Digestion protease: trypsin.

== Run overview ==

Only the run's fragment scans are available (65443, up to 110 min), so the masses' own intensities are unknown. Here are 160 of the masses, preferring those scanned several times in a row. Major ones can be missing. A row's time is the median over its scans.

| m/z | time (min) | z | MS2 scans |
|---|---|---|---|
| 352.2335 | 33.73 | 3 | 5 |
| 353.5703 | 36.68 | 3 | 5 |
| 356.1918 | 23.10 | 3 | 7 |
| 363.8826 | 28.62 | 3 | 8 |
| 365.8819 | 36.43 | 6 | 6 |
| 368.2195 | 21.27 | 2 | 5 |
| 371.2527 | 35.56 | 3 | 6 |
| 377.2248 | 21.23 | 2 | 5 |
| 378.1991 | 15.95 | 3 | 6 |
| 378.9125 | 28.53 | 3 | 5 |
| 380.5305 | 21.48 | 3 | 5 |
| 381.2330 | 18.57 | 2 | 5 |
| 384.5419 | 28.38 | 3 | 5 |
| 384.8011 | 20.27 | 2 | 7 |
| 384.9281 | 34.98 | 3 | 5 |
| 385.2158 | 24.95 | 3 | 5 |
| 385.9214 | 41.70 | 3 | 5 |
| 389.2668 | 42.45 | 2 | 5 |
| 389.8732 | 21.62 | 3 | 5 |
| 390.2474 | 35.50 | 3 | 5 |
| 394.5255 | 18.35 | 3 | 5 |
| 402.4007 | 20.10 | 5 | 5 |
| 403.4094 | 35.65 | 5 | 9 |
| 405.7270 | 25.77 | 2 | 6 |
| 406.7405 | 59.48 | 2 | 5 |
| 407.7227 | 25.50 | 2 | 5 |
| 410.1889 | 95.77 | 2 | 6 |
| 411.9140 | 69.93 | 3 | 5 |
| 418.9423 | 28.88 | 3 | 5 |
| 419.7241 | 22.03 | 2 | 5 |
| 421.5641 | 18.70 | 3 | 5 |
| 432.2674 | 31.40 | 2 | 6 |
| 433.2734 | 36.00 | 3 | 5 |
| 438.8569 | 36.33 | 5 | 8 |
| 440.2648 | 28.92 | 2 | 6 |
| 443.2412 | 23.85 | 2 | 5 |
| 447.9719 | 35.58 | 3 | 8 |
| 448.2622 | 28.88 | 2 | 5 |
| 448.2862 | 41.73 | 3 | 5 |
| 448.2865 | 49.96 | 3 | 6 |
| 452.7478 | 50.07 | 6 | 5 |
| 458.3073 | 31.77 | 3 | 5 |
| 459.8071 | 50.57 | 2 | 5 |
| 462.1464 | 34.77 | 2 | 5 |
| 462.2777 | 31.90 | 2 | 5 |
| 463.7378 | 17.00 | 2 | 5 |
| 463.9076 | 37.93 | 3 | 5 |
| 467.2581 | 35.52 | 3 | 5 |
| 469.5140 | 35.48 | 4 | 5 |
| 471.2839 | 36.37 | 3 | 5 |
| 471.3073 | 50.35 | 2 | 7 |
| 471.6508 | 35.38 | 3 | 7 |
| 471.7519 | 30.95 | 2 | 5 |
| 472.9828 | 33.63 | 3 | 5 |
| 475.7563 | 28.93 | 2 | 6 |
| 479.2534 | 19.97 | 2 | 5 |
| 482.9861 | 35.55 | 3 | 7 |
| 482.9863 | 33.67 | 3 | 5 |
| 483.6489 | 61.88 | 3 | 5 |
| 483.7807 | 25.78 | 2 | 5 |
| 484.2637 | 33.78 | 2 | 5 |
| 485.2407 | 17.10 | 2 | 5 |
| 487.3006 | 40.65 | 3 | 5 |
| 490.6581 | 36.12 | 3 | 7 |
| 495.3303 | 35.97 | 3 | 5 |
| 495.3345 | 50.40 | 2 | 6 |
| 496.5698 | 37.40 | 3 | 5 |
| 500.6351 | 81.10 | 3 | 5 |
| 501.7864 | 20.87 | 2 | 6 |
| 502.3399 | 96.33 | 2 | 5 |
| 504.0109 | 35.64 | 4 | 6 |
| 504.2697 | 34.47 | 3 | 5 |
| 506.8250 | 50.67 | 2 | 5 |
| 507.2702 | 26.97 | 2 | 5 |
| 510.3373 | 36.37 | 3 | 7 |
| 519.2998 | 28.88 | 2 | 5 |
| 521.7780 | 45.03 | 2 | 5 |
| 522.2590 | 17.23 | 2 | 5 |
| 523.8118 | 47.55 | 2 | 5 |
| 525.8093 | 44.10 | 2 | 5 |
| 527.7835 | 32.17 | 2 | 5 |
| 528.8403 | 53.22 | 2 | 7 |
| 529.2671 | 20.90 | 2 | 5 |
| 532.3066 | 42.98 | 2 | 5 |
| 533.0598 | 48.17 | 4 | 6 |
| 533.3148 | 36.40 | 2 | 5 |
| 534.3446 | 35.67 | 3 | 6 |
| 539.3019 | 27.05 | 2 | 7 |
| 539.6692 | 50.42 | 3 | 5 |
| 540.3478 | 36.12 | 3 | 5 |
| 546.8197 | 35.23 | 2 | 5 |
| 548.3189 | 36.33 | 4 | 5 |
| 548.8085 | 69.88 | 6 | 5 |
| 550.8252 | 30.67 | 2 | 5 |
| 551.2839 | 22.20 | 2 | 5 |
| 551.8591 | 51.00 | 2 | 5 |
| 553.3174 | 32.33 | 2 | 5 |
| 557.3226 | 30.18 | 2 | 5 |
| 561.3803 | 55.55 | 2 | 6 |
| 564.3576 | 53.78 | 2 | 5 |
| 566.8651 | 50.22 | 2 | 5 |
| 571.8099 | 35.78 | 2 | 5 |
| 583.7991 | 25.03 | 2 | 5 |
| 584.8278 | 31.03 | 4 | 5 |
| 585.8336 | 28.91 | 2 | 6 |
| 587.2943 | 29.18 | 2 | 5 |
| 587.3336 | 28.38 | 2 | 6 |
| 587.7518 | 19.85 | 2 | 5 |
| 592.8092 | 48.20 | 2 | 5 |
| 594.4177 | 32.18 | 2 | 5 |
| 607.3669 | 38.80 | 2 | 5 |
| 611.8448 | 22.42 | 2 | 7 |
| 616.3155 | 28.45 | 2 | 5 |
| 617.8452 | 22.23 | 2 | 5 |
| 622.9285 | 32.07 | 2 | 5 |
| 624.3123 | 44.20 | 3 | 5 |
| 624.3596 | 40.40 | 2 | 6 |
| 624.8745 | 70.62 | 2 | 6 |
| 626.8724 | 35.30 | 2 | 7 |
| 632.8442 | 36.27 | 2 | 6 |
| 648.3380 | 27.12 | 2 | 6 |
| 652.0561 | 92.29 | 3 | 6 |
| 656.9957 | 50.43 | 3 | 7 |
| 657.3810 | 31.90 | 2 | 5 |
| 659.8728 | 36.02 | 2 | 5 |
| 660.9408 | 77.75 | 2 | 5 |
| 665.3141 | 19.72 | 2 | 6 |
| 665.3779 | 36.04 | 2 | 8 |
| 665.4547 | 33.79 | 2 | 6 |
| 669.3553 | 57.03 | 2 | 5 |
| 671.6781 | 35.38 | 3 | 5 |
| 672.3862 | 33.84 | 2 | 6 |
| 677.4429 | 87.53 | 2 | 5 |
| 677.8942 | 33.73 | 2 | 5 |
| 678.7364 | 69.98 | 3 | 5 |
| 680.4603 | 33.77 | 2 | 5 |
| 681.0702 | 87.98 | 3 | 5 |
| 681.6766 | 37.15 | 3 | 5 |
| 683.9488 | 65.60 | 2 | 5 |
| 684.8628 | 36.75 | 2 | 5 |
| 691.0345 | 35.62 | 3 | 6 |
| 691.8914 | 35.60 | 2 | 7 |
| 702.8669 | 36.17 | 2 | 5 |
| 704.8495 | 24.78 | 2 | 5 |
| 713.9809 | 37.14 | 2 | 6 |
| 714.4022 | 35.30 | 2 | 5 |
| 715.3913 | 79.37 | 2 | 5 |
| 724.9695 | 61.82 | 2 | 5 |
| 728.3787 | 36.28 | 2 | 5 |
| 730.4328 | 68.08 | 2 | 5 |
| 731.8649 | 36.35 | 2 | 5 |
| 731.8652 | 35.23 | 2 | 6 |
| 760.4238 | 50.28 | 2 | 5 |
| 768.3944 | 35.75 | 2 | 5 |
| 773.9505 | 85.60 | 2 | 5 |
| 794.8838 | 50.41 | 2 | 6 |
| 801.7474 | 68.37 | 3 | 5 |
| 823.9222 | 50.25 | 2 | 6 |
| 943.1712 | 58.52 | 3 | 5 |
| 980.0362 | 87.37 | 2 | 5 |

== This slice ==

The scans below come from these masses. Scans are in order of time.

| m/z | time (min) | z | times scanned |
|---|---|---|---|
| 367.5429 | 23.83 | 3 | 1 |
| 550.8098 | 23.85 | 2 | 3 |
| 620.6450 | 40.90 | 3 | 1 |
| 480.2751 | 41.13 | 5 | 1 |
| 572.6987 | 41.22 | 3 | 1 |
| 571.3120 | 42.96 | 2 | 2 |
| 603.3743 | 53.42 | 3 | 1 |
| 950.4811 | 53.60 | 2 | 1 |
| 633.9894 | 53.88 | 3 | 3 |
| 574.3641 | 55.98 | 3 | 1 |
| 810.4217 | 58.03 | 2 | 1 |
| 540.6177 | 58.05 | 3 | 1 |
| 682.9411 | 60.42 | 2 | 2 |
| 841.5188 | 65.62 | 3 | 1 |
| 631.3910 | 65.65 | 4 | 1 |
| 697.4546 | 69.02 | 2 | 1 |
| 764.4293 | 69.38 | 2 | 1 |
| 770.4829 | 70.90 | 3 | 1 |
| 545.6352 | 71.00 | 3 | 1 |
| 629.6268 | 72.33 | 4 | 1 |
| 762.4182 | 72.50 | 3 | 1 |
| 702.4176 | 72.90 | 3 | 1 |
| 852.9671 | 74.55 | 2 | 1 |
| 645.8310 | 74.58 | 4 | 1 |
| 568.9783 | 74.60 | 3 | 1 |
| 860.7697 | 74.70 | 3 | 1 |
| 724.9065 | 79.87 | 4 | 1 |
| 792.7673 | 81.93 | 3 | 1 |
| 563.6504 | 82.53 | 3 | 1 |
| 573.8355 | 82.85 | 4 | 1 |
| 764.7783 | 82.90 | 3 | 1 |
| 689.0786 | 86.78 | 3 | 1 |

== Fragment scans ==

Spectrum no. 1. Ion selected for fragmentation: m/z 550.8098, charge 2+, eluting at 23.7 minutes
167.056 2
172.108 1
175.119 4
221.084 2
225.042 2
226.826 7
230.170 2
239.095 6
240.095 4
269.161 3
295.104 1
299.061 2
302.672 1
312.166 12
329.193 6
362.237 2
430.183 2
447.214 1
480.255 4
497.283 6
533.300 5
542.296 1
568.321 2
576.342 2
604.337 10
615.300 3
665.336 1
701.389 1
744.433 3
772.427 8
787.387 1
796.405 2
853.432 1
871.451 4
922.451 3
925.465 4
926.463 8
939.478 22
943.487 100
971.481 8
Annotation: y1 = 175.119 | y3-NH3 = 312.166 | y3 = 329.193 | b1 = 362.237 | y5-NH3 = 480.255 | y5 = 497.283 | b3 = 533.300 | precursor-NH3^2 = 542.296 | y6 = 568.321 | a4 = 576.342 | b4 = 604.337 | y7-NH3 = 665.336 | b5 = 701.389 | a6 = 744.433 | b6 = 772.427
Assignment: [TMTpro]-GGNAPAPGR (almost certain)

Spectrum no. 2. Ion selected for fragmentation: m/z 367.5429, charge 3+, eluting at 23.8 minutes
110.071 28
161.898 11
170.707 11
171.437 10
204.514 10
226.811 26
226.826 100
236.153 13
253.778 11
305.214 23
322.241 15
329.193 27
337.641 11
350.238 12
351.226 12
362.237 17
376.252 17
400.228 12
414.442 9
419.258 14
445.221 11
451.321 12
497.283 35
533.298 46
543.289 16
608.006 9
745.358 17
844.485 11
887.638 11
Same neutral mass as scan 1, in a different charge state and at about the same time. Recurring here: scan 1's b1, b3, y3 and y5.
Annotation: cleaved tag = 305.214 | y3 = 329.193 | b1 = 362.237 | y4 = 400.228 | b2 = 419.258 | y5 = 497.283 | b3 = 533.298
Assignment: [TMTpro]-GGNAPAPGR (almost certain)

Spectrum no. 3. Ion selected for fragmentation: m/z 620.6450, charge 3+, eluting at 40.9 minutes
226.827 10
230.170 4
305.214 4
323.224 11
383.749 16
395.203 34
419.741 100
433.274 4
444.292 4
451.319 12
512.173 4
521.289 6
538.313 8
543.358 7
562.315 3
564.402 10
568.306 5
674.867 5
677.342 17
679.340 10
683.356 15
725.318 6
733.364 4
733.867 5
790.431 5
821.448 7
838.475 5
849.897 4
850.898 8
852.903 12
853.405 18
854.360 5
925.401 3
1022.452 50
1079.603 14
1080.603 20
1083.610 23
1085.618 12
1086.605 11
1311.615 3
Annotation: cleaved tag = 305.214 | y3 = 395.203 | b4^2 = 419.741 | b2-NH3 = 543.358 | b7^2 = 568.306 | y6 = 725.318 | b10^2 = 733.364 | b10^2 isotope = 733.867 | b4-NH3 = 821.448 | b4 = 838.475 | y7 = 854.360 | y8 = 925.401 | y9 = 1022.452
Assignment: [TMTpro]-RVYDPAEQSDGYR (highly likely)

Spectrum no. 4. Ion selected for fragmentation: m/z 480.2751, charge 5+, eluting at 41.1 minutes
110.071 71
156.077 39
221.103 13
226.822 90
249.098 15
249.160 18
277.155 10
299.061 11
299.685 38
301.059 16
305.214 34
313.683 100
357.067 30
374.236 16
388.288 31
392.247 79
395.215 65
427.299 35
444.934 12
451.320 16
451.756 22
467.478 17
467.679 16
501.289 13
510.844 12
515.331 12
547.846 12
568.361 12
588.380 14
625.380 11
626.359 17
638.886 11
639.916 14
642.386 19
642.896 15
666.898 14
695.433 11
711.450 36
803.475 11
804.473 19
Annotation: Imm-H = 110.071 | y1 = 156.077 | int YI-CO = 249.160 | int YI = 277.155 | cleaved tag = 305.214 | b3^2 = 313.683 | b1 = 392.247 | b4^2 = 395.215 | b5^2 = 451.756 | precursor-CH4SO^5 = 467.478 | precursor-CH4SO^5 isotope = 467.679 | b6^2 = 501.289 | y3^2 = 510.844 | y4^2 = 568.361 | y2 = 588.380 | y5^2 = 625.380 | b3 = 626.359
Assignment: [TMTpro]-SPHYIVM[Oxidation]NDK[TMTpro]K[TMTpro]H (almost certain)

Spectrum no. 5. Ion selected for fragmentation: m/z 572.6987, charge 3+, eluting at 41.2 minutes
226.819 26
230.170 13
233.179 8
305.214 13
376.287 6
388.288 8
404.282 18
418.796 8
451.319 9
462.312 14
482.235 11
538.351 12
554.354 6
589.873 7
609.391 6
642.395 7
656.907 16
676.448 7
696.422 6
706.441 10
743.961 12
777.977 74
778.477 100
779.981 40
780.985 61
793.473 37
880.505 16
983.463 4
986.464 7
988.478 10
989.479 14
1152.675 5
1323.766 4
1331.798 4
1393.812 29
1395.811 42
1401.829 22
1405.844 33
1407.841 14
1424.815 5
Annotation: cleaved tag = 305.214 | a1 = 376.287 | b1 = 404.282 | b2^2 = 418.796 | y1 = 451.319 | b3^2 = 462.312 | y2 = 538.351 | b5^2 = 554.354 | b6^2 = 589.873 | y3 = 609.391 | y7^2 = 656.907 | y4 = 696.422 | y5 = 793.473 | y6 = 880.505
Assignment: [TMTpro]-VK[TMTpro]SPSASK[TMTpro] (almost certain)

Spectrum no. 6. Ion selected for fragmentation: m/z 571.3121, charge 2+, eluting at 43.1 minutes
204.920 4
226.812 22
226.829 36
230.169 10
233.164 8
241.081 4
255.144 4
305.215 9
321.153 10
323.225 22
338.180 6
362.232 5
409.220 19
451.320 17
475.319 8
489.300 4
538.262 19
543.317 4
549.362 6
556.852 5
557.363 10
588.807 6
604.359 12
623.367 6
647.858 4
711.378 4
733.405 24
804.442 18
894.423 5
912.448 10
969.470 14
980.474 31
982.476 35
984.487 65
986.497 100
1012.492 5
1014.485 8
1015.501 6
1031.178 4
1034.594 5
Annotation: cleaved tag = 305.215 | y2-NH3 = 321.153 | y2 = 338.180 | b1 = 362.232 | y3 = 409.220 | b2 = 475.319 | y4 = 538.262 | b3 = 604.359 | b4 = 733.405 | b5 = 804.442
Assignment: [TMTpro]-GIEEAYR (almost certain)

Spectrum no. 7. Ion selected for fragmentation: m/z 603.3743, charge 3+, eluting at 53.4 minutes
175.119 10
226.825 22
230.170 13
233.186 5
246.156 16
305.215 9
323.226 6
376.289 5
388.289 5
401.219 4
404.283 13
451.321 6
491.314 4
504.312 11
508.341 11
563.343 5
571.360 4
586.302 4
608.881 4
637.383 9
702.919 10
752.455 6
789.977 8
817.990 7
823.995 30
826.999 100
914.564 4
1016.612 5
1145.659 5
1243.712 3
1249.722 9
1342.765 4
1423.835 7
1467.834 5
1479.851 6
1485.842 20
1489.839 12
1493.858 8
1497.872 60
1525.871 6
Annotation: cleaved tag = 305.215 | a1 = 376.289 | b1 = 404.283 | y1 = 451.321 | b2 = 491.314 | y2 = 508.341 | y5^2 = 608.881 | y3 = 637.383 | y7^2 = 702.919
Assignment: [TMTpro]-VSTFK[TMTpro]EGK[TMTpro] (highly likely)

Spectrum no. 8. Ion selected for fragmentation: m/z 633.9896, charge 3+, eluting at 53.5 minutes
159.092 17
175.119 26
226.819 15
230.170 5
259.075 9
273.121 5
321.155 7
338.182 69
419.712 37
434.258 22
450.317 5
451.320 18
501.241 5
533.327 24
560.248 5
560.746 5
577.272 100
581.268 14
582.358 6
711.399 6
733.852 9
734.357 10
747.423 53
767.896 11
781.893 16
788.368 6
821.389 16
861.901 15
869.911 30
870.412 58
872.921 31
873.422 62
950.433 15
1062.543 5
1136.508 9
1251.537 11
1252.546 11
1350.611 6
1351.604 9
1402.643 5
Annotation: Imm-W = 159.092 | y1 = 175.119 | y2-NH3 = 321.155 | y2 = 338.182 | y6^2 = 419.712 | b1 = 434.258 | int ETRN = 501.241 | b2 = 533.327 | y8^2 = 577.272 | y4 = 581.268 | y11^2 = 733.852 | y11^2 isotope = 734.357 | b4 = 747.423 | b10^2 = 781.893 | y6-NH3 = 821.389 | y7-NH3 = 950.433 | b6 = 1062.543 | y8-NH3 = 1136.508 | y9-NH3 = 1251.537 | y9-NH3 isotope = 1252.546 | y10-NH3 = 1350.611 | y10-NH3 isotope = 1351.604
Assignment: [TMTpro]-EVVDWETRNEYR (almost certain)

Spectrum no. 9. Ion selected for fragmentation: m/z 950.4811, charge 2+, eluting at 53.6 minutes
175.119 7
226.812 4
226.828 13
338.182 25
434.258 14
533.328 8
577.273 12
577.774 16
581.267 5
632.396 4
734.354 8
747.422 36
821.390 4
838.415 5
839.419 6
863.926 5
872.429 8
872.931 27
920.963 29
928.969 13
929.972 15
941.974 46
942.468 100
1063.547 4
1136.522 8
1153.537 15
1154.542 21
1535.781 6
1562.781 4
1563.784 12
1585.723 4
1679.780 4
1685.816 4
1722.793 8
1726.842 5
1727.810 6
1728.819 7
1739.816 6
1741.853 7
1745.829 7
Same neutral mass as scan 8, in a different charge state and at about the same time. Shared peaks include that scan's b1, b2, b4, y1, y2, y4 and y8^2.
Annotation: y1 = 175.119 | y2 = 338.182 | b1 = 434.258 | b2 = 533.328 | y8^2 = 577.273 | y8^2 isotope = 577.774 | y4 = 581.267 | b3 = 632.396 | b4 = 747.422 | y6-NH3 = 821.390 | y6 = 838.415 | precursor-NH3^2 = 941.974 | precursor-NH3^2 isotope = 942.468 | y8-NH3 = 1136.522 | y8 = 1153.537 | y8 isotope = 1154.542 | b10 = 1562.781
Assignment: [TMTpro]-EVVDWETRNEYR (almost certain)

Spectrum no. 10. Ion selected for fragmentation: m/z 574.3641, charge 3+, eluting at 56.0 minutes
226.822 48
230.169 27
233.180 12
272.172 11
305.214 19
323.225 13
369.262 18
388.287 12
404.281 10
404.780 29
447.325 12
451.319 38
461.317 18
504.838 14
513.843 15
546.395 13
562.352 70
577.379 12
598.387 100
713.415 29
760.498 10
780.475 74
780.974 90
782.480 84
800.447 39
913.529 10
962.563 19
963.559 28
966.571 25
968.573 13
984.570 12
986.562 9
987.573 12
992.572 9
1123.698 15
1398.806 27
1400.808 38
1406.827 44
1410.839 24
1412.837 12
Annotation: cleaved tag = 305.214 | b1^2 = 369.262 | b2^2 = 404.780 | y1 = 451.319 | b4^2 = 504.838 | b5^2 = 562.352 | y2 = 598.387 | y3 = 713.415 | y4 = 800.447 | y5 = 913.529 | y6 = 984.570 | b5 = 1123.698
Assignment: [TMTpro]-K[TMTpro]AISN[Deamidated]FK[TMTpro] (almost certain)

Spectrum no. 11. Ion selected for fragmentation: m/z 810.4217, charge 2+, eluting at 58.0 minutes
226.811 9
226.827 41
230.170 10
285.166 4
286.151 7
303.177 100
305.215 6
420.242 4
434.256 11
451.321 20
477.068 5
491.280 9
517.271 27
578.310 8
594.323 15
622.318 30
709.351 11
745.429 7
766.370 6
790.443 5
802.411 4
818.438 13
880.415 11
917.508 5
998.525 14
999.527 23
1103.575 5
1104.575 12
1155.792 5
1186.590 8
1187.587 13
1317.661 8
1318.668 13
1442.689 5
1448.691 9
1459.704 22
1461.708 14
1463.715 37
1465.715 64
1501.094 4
Annotation: y2-H2O = 285.166 | y2-NH3 = 286.151 | y2 = 303.177 | cleaved tag = 305.215 | b1 = 434.256 | b2 = 491.280 | y4 = 517.271 | a3 = 594.323 | b3 = 622.318 | a5 = 790.443 | y7 = 802.411 | b5 = 818.438 | b6 = 917.508 | y9 = 998.525 | b8 = 1103.575 | y11 = 1186.590 | b10 = 1317.661
Assignment: [TMTpro]-EGMPVVADVDQR (almost certain)

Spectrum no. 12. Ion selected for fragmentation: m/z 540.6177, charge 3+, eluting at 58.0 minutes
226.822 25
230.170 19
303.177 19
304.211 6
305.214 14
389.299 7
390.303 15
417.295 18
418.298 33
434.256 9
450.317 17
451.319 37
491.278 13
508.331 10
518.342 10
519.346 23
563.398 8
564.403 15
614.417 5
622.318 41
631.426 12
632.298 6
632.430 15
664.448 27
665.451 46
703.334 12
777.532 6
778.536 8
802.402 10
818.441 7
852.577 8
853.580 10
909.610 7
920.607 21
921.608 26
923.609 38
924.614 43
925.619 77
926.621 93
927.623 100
Same neutral mass as scan 11, in a different charge state and at about the same time. The peaks in common include scan 11's b1, b2, b3, b5, y2 and y7.
Annotation: y2 = 303.177 | cleaved tag = 305.214 | b1 = 434.256 | b2 = 491.278 | b3 = 622.318 | y5 = 632.298 | y6 = 703.334 | y7 = 802.402 | b5 = 818.441
Assignment: [TMTpro]-EGMPVVADVDQR (highly likely)

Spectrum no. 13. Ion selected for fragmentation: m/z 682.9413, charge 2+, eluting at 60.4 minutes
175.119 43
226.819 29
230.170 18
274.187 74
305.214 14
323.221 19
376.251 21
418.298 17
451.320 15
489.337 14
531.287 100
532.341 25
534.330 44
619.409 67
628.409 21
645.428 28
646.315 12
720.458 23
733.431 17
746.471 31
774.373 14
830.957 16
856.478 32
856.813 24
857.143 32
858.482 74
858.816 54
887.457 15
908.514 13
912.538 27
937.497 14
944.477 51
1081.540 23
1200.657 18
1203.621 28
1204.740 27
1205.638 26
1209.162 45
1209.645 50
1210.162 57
Annotation: cleaved tag = 305.214 | b1 = 418.298 | y1 = 451.320 | b2 = 532.341 | y3 = 619.409 | b3 = 645.428 | y4 = 720.458 | b4 = 746.471
Assignment: [TMTpro]-LNITPAK[TMTpro] (highly likely)
Likely co-fragmented peptide: [TMTpro]-ALRPLPDK[TMTpro]FHGLQDQEVR (4+, m/z 682.64): y1 = 175.119 | y2 = 274.187 | b2 = 489.337 | y4 = 531.287 | y5 = 646.315 | y6 = 774.373 | y7 = 887.457 | y8 = 944.477 | y9 = 1081.540

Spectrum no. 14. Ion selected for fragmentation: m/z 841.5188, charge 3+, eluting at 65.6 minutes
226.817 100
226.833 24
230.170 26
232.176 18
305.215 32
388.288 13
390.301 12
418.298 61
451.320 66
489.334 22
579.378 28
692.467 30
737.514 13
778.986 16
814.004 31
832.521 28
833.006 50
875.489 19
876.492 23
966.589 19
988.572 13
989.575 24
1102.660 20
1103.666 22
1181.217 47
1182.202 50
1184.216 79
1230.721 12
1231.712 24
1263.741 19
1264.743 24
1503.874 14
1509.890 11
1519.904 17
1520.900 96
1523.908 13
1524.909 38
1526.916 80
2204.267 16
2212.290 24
Annotation: cleaved tag = 305.215 | y1 = 451.320 | b1 = 737.514 | y8^2 = 778.986 | b7^2 = 814.004 | b4 = 966.589
Assignment: [TMTpro]-K[TMTpro]GGDIK[TMTpro]DFANLK[TMTpro] (highly likely)

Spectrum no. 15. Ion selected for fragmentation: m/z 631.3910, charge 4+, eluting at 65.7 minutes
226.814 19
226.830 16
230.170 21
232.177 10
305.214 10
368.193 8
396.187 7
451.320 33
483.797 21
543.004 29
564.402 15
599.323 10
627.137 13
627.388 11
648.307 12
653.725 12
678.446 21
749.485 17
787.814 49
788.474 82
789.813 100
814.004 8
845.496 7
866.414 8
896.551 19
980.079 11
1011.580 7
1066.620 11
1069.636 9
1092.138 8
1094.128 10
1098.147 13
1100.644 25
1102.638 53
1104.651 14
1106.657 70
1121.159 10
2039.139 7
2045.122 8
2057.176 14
Annotation: cleaved tag = 305.214 | y1 = 451.320 | b4^2 = 483.797 | b7^3 = 543.004 | y2 = 564.402 | precursor-NH3^4 = 627.137 | precursor-NH3^4 isotope = 627.388 | b10^3 = 653.725 | y3 = 678.446 | y4 = 749.485 | b7^2 = 814.004 | y5 = 896.551 | b10^2 = 980.079 | y6 = 1011.580
Assignment: [TMTpro]-K[TMTpro]GGDIK[TMTpro]DFANLK[TMTpro] (almost certain)

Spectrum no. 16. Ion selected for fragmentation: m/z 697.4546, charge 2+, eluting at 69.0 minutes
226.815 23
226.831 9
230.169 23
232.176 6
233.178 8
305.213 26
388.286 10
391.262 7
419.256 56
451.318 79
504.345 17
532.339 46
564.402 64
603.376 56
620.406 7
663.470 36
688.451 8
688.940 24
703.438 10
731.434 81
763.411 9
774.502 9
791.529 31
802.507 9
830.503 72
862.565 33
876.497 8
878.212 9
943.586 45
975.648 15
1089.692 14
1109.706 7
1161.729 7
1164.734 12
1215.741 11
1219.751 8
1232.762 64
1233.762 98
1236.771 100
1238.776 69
Annotation: cleaved tag = 305.213 | a1 = 391.262 | b1 = 419.256 | y1 = 451.318 | a2 = 504.345 | b2 = 532.339 | y2 = 564.402 | b3 = 603.376 | y3 = 663.470 | precursor-H2O^2 = 688.451 | precursor-NH3^2 = 688.940 | a4 = 703.438 | b4 = 731.434 | y4-NH3 = 774.502 | y4 = 791.529 | a5 = 802.507 | b5 = 830.503 | y5 = 862.565 | b6 = 943.586 | y6 = 975.648
Assignment: [TMTpro]-NLAQVLK[TMTpro] (almost certain)

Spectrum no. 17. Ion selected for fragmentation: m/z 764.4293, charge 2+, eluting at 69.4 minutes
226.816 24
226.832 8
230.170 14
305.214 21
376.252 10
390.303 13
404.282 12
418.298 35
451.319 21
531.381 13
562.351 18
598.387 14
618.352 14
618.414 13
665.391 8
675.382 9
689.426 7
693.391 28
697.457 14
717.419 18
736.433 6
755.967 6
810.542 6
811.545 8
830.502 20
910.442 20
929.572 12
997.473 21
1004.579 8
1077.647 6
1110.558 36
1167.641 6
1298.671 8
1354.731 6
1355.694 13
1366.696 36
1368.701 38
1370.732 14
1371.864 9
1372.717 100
Annotation: cleaved tag = 305.214 | a1 = 390.303 | b1 = 418.298 | b2 = 531.381 | b3 = 618.414 | b4-H2O = 697.457 | y8 = 910.442 | y9 = 997.473 | b7 = 1004.579 | y10 = 1110.558 | b8 = 1167.641
Assignment: [TMTpro]-IISPMTGYVSR (almost certain)
Likely co-fragmented peptide: [TMTpro]-AQNVIVFK[TMTpro] (2+, m/z 763.98): y1 = 451.319 | y2 = 598.387 | b3 = 618.352 | b4 = 717.419 | y4 = 810.542 | b5 = 830.502 | b6 = 929.572

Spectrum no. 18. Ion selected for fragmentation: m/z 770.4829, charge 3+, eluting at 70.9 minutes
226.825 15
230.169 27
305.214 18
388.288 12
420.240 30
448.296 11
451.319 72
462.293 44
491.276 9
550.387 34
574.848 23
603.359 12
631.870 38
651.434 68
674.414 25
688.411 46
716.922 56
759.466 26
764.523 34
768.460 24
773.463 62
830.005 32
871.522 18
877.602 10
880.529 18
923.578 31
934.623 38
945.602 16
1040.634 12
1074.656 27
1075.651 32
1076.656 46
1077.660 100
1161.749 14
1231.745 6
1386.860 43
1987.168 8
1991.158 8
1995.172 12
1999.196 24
Annotation: cleaved tag = 305.214 | b1 = 420.240 | y1 = 451.319 | b3^2 = 462.293 | b2 = 491.276 | y2 = 550.387 | b5^2 = 574.848 | b6^2 = 603.359 | b7^2 = 631.870 | y3 = 651.434 | b8^2 = 688.411 | b9^2 = 716.922 | y4 = 764.523 | b10^2 = 773.463 | b11^2 = 830.005 | b12-H2O^2 = 871.522 | y5 = 877.602 | b12^2 = 880.529 | b3 = 923.578 | y6 = 934.623 | y13^2 = 945.602 | y9 = 1161.749 | y11 = 1386.860
Assignment: [TMTpro]-DAK[TMTpro]PQGGIGLLTVK[TMTpro] (almost certain)

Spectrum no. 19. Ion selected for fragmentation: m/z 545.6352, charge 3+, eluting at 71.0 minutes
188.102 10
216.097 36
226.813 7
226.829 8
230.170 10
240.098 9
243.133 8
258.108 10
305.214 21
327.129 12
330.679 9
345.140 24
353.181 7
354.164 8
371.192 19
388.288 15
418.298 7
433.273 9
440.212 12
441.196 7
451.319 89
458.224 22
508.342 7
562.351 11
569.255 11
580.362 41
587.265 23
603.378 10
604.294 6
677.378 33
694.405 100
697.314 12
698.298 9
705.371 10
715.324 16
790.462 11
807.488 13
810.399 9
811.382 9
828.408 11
Annotation: a2 = 188.102 | b2 = 216.097 | int EQ-H2O = 240.098 | int EL = 243.133 | int EQ = 258.108 | cleaved tag = 305.214 | b3-H2O = 327.129 | b3 = 345.140 | int LEQ-H2O = 353.181 | int LEQ = 371.192 | b4-H2O = 440.212 | b4-NH3 = 441.196 | y1 = 451.319 | b4 = 458.224 | y2-H2O = 562.351 | b5-H2O = 569.255 | y2 = 580.362 | b5 = 587.265 | y3-NH3 = 677.378 | y3 = 694.405 | b6-H2O = 697.314 | b6-NH3 = 698.298 | b6 = 715.324 | y4-NH3 = 790.462 | y4 = 807.488 | b7-H2O = 810.399 | b7-NH3 = 811.382 | b7 = 828.408
Assignment: NTELEQLINEK[TMTpro] (almost certain)

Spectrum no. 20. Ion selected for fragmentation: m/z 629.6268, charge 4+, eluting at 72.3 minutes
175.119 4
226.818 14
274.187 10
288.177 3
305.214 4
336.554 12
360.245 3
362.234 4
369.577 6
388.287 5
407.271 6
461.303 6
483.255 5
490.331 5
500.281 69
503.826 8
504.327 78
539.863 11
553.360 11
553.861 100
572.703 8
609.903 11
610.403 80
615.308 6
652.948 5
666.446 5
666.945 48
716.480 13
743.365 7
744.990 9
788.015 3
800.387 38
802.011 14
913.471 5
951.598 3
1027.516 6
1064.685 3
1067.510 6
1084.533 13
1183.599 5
Annotation: y1 = 175.119 | y2 = 274.187 | cleaved tag = 305.214 | b1 = 362.234 | b2 = 461.303 | y4-NH3 = 483.255 | y4 = 500.281 | b4^2 = 504.327 | b5^2 = 553.861 | b6^2 = 610.403 | y5 = 615.308 | b7^2 = 666.945 | b8^2 = 716.480 | y6 = 743.365 | b9^2 = 744.990 | y7 = 800.387 | b10^2 = 802.011 | y8 = 913.471 | y9 = 1027.516 | y10-NH3 = 1067.510 | y10 = 1084.533 | y11 = 1183.599
Assignment: [TMTpro]-GVNK[TMTpro]VILVGNLGQDPEVR (almost certain)

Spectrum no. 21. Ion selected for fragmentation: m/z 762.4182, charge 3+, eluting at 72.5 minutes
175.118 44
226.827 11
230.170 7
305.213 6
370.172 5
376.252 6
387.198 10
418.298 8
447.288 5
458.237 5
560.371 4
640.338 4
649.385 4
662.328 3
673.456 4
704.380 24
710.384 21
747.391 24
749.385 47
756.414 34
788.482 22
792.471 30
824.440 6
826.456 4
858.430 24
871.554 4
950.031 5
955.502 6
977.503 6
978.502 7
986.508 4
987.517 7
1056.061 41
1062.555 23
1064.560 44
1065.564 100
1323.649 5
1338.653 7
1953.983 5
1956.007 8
Annotation: -
Assignment: unidentified

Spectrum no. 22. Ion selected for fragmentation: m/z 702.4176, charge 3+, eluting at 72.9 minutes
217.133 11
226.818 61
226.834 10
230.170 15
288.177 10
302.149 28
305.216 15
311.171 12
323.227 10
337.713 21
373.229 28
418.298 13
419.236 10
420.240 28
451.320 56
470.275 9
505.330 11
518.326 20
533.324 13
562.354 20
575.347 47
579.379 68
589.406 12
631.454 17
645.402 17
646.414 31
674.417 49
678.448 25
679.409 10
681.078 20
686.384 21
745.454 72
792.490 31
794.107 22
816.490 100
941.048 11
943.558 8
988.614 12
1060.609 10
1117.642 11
Annotation: int PFG = 302.149 | cleaved tag = 305.216 | int PVN = 311.171 | y1 = 451.320 | b2 = 518.326 | y2-NH3 = 562.354 | b3 = 575.347 | y2 = 579.379 | b4 = 674.417 | y3 = 678.448 | b5 = 745.454 | y4 = 792.490 | b6 = 816.490 | y6 = 988.614 | b8 = 1060.609 | b9 = 1117.642
Assignment: [TMTpro]-NVGVAAPFGPVNVQK[TMTpro] (almost certain)

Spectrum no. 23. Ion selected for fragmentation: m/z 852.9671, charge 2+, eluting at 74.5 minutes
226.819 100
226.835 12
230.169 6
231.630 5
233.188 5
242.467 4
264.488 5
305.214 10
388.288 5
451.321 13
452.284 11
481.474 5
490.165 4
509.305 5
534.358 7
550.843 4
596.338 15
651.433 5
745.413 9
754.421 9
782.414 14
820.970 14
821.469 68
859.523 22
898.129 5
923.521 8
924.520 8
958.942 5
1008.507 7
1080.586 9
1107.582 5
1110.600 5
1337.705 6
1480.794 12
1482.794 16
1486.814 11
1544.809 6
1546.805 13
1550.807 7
Annotation: cleaved tag = 305.214 | y1 = 451.321 | b1 = 452.284 | b2 = 509.305 | y2-CH4SO = 534.358 | b3 = 596.338 | a4 = 754.421 | b4 = 782.414 | precursor-CH4SO^2 = 820.970 | y5-CH4SO = 859.523 | y5 = 923.521 | y5 isotope = 924.520 | b6 = 1008.507 | b7 = 1107.582
Assignment: [TMTpro]-FGSWPEVM[Oxidation]K[TMTpro] (almost certain)

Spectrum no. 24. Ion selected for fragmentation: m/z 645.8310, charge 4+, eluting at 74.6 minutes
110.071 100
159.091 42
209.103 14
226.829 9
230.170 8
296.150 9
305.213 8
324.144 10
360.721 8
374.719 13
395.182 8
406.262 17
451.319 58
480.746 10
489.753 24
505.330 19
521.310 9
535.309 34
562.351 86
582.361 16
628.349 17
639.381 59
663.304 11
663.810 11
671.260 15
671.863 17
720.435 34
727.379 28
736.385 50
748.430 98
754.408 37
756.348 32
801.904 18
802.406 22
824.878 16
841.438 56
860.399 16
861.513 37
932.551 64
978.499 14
Annotation: Imm-H = 110.071 | Imm-W = 159.091 | int AH = 209.103 | int HW-CO = 296.150 | cleaved tag = 305.213 | int HW = 324.144 | int AHW = 395.182 | b1 = 406.262 | y1 = 451.319 | y6-H2O^2 = 480.746 | y6^2 = 489.753 | b2 = 505.330 | b7^2 = 535.309 | b3 = 562.351 | y2 = 582.361 | b8^2 = 628.349 | y3 = 639.381 | y9^2 = 663.304 | y9^2 isotope = 663.810 | b9^2 = 671.863 | a4 = 720.435 | b10-H2O^2 = 727.379 | b10^2 = 736.385 | b4 = 748.430 | y4 = 754.408 | y10^2 = 756.348 | b11^2 = 801.904 | b11^2 isotope = 802.406 | y11^2 = 824.878 | y5 = 841.438 | y12^2 = 860.399 | b5 = 861.513 | b6 = 932.551 | y6 = 978.499
Assignment: [TMTpro]-TVGWIAHWSEMHSDGMK[TMTpro] (almost certain)

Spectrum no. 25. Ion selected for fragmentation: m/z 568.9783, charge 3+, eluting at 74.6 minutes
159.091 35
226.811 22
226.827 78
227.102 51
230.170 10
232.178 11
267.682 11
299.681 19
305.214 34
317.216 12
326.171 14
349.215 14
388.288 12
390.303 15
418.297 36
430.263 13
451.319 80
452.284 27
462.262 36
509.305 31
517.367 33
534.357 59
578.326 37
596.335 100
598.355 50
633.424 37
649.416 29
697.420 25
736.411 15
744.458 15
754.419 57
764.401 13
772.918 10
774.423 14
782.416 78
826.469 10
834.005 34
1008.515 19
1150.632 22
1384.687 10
Same neutral mass as scan 23, in a different charge state and at about the same time. Recurring here: that scan's b1, b2, b3, b4, b6 and y1.
Annotation: Imm-W = 159.091 | int PE = 227.102 | y2-CH4SO^2 = 267.682 | y2^2 = 299.681 | cleaved tag = 305.214 | y3-CH4SO^2 = 317.216 | int PEV = 326.171 | y3^2 = 349.215 | y5-CH4SO^2 = 430.263 | y1 = 451.319 | b1 = 452.284 | y5^2 = 462.262 | b2 = 509.305 | y2-CH4SO = 534.357 | b3-H2O = 578.326 | b3 = 596.335 | y2 = 598.355 | y3-CH4SO = 633.424 | y3 = 697.420 | a4 = 754.419 | b4-H2O = 764.401 | b4 = 782.416 | y4 = 826.469 | b6 = 1008.515
Assignment: [TMTpro]-FGSWPEVM[Oxidation]K[TMTpro] (almost certain)

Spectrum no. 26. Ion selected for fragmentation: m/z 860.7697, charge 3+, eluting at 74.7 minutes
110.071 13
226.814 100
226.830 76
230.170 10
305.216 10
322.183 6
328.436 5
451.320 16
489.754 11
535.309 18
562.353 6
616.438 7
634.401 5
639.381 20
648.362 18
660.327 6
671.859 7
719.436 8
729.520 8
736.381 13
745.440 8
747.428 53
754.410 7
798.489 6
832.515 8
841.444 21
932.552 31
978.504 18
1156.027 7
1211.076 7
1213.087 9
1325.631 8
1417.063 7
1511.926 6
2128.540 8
The same neutral mass as scan 24, in a different charge state and at about the same time. Shared peaks include scan 24's b9^2, b10^2, y1, y3, y4, y5, y6 and y6^2.
Annotation: Imm-H = 110.071 | cleaved tag = 305.216 | y1 = 451.320 | y6^2 = 489.754 | b7^2 = 535.309 | b3 = 562.353 | y3 = 639.381 | b9^2 = 671.859 | b10^2 = 736.381 | y4 = 754.410 | y5 = 841.444 | b6 = 932.552 | y6 = 978.504
Assignment: [TMTpro]-TVGWIAHWSEMHSDGMK[TMTpro] (almost certain)

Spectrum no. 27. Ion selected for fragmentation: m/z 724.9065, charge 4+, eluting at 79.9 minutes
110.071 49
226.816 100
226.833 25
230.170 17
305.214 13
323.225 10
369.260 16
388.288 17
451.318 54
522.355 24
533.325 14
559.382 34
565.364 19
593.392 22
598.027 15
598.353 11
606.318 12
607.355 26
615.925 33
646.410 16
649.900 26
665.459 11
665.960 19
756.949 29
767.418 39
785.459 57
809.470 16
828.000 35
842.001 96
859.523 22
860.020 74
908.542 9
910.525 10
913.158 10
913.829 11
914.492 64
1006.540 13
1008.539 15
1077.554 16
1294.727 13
Annotation: Imm-H = 110.071 | cleaved tag = 305.214 | y1 = 451.318 | b2 = 533.325 | y2 = 565.364 | b11^3 = 607.355 | b3 = 646.410 | b6^2 = 649.900 | b8^2 = 756.949 | y4 = 767.418 | b9^2 = 785.459 | b4 = 809.470 | b10^2 = 842.001 | b11^2 = 910.525 | y5 = 914.492 | y6 = 1077.554
Assignment: [TMTpro]-LDLYGK[TMTpro]VDGLHYFSDNK[TMTpro] (almost certain)

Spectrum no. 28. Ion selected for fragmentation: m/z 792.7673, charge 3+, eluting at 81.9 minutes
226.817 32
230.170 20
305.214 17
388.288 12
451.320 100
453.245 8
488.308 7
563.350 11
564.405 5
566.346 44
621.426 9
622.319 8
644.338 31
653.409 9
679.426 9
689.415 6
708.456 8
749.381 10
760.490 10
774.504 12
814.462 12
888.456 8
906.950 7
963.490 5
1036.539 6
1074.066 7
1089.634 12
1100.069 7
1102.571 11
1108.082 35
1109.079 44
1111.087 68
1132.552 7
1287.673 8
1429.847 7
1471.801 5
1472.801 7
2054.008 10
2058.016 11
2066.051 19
Annotation: cleaved tag = 305.214 | y1 = 451.320 | b5^2 = 453.245 | y2 = 564.405 | y3 = 621.426 | b9^2 = 644.338 | y4 = 708.456 | b4 = 749.381 | y12^2 = 814.462 | b5-NH3 = 888.456 | b14^2 = 906.950 | b15^2 = 963.490 | y7 = 1089.634 | b9 = 1287.673 | y11 = 1471.801 | y11 isotope = 1472.801
Assignment: [TMTpro]-PMTDRPGLDFSFSGLK[TMTpro] (highly likely)

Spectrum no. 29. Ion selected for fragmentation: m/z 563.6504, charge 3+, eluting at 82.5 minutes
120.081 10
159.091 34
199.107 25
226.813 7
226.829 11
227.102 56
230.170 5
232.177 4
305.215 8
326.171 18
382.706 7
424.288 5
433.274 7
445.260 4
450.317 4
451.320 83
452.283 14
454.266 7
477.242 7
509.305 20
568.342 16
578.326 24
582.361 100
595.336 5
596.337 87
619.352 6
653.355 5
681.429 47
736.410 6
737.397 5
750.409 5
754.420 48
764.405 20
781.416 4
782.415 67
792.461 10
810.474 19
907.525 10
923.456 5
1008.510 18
Compared with scan 25, this peptide measures about 15.98 Da lighter. Shared peaks include that scan's b1, b2, b3, b4, b6 and y1. Shifted by that mass, divided by the ion's charge: that scan's y2 to 582.361, y3 to 681.429, y4 to 810.474, y5^2 to 454.266.
Annotation: Imm-F = 120.081 | Imm-W = 159.091 | int PE-CO = 199.107 | int PE = 227.102 | cleaved tag = 305.215 | int PEV = 326.171 | a1 = 424.288 | y5-H2O^2 = 445.260 | y1 = 451.320 | b1 = 452.283 | y5^2 = 454.266 | b2 = 509.305 | a3 = 568.342 | b3-H2O = 578.326 | y2 = 582.361 | b3 = 596.337 | y3 = 681.429 | a4 = 754.420 | b4-H2O = 764.405 | b4 = 782.415 | y4-H2O = 792.461 | y4 = 810.474 | y5 = 907.525 | b6 = 1008.510
Assignment: [TMTpro]-FGSWPEVMK[TMTpro] (almost certain)

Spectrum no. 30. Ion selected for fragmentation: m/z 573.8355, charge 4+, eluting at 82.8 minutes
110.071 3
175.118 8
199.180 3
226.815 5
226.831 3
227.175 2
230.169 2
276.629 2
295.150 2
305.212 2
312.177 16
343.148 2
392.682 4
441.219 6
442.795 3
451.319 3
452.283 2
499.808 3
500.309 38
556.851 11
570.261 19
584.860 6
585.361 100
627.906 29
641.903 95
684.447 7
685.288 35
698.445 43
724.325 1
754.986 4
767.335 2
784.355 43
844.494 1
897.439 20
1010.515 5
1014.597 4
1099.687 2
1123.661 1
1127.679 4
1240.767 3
Annotation: Imm-H = 110.071 | y1 = 175.118 | int LL-CO = 199.180 | int LL = 227.175 | y4-H2O^2 = 276.629 | y2-NH3 = 295.150 | cleaved tag = 305.212 | y2 = 312.177 | y5^2 = 343.148 | y6^2 = 392.682 | y3 = 441.219 | b2^2 = 442.795 | b1 = 452.283 | b3^2 = 500.309 | b4^2 = 556.851 | y4 = 570.261 | b5^2 = 585.361 | b6^2 = 641.903 | y5 = 685.288 | b7^2 = 698.445 | b8^2 = 754.986 | y6-NH3 = 767.335 | y6 = 784.355 | y7 = 897.439 | y8 = 1010.515
Assignment: [TMTpro]-FK[TMTpro]DLGLLIVDEEHR (almost certain)

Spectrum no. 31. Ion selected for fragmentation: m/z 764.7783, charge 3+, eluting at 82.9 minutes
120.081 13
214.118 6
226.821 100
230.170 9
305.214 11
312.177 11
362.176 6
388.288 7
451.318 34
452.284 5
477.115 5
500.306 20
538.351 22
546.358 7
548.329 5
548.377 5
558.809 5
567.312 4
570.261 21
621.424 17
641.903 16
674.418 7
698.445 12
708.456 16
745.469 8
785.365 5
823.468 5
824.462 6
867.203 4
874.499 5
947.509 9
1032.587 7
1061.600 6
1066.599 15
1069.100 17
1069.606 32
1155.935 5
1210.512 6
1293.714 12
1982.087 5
The same neutral mass as scan 30, in a different charge state and at about the same time. Shared peaks include that scan's b1, b3^2, b6^2, b7^2, y2 and y4.
Annotation: Imm-F = 120.081 | cleaved tag = 305.214 | y2 = 312.177 | b1 = 452.284 | b3^2 = 500.306 | y4 = 570.261 | b6^2 = 641.903 | b7^2 = 698.445 | y11 = 1293.714
Assignment: [TMTpro]-FK[TMTpro]DLGLLIVDEEHR (highly likely)

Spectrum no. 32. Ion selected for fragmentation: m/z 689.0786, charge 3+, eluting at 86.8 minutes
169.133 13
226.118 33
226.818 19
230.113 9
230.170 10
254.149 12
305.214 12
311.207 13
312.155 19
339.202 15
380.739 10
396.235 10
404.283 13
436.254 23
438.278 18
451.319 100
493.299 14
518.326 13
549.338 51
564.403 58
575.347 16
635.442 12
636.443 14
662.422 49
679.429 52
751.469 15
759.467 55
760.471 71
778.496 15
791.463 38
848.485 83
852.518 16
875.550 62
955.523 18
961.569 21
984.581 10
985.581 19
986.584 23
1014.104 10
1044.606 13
Annotation: int QP = 226.118 | int TQ = 230.113 | cleaved tag = 305.214 | int PVD = 312.155 | b1 = 436.254 | y5^2 = 438.278 | y1 = 451.319 | y6-H2O^2 = 493.299 | b2 = 549.338 | y2 = 564.403 | b3 = 662.422 | y3 = 679.429 | y4 = 778.496 | b4 = 791.463 | b5 = 848.485 | y5 = 875.550 | b6 = 961.569 | y6-NH3 = 986.584 | b7-H2O = 1044.606
Assignment: [TMTpro]-MLIEGLTQPVDLK[TMTpro] (almost certain)
Likely co-fragmented peptide: [TMTpro]-VNGIAPGAILTDALK[TMTpro] (3+, m/z 687.76): b2 = 518.326 | b3 = 575.347 | y3 = 635.442 | b5 = 759.467 | b8 = 984.581

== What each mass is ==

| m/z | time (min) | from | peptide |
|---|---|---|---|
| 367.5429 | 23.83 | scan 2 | [TMTpro]-GGNAPAPGR |
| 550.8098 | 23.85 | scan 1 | [TMTpro]-GGNAPAPGR |
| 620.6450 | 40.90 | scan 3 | [TMTpro]-RVYDPAEQSDGYR |
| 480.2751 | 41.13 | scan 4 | [TMTpro]-SPHYIVM[Oxidation]NDK[TMTpro]K[TMTpro]H |
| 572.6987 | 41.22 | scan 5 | [TMTpro]-VK[TMTpro]SPSASK[TMTpro] |
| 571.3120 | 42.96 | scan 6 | [TMTpro]-GIEEAYR |
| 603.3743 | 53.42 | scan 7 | [TMTpro]-VSTFK[TMTpro]EGK[TMTpro] |
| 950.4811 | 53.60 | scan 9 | [TMTpro]-EVVDWETRNEYR |
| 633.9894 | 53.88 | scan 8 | [TMTpro]-EVVDWETRNEYR |
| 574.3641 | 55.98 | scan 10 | [TMTpro]-K[TMTpro]AISN[Deamidated]FK[TMTpro] |
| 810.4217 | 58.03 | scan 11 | [TMTpro]-EGMPVVADVDQR |
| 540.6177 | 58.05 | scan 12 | [TMTpro]-EGMPVVADVDQR |
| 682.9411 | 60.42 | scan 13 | [TMTpro]-LNITPAK[TMTpro] |
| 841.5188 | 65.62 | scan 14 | [TMTpro]-K[TMTpro]GGDIK[TMTpro]DFANLK[TMTpro] |
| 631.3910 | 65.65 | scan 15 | [TMTpro]-K[TMTpro]GGDIK[TMTpro]DFANLK[TMTpro] |
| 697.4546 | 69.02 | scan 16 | [TMTpro]-NLAQVLK[TMTpro] |
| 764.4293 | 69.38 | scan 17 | [TMTpro]-IISPMTGYVSR |
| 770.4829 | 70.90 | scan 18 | [TMTpro]-DAK[TMTpro]PQGGIGLLTVK[TMTpro] |
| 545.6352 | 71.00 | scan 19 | NTELEQLINEK[TMTpro] |
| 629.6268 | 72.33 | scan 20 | [TMTpro]-GVNK[TMTpro]VILVGNLGQDPEVR |
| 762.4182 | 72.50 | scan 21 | no label |
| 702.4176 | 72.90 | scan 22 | [TMTpro]-NVGVAAPFGPVNVQK[TMTpro] |
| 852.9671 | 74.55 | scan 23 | [TMTpro]-FGSWPEVM[Oxidation]K[TMTpro] |
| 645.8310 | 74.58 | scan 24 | [TMTpro]-TVGWIAHWSEMHSDGMK[TMTpro] |
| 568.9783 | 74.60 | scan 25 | [TMTpro]-FGSWPEVM[Oxidation]K[TMTpro] |
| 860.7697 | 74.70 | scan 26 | [TMTpro]-TVGWIAHWSEMHSDGMK[TMTpro] |
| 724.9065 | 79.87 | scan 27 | [TMTpro]-LDLYGK[TMTpro]VDGLHYFSDNK[TMTpro] |
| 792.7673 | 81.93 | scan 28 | [TMTpro]-PMTDRPGLDFSFSGLK[TMTpro] |
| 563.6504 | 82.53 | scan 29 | [TMTpro]-FGSWPEVMK[TMTpro] |
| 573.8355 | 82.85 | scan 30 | [TMTpro]-FK[TMTpro]DLGLLIVDEEHR |
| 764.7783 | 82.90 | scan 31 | [TMTpro]-FK[TMTpro]DLGLLIVDEEHR |
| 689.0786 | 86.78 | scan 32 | [TMTpro]-MLIEGLTQPVDLK[TMTpro] |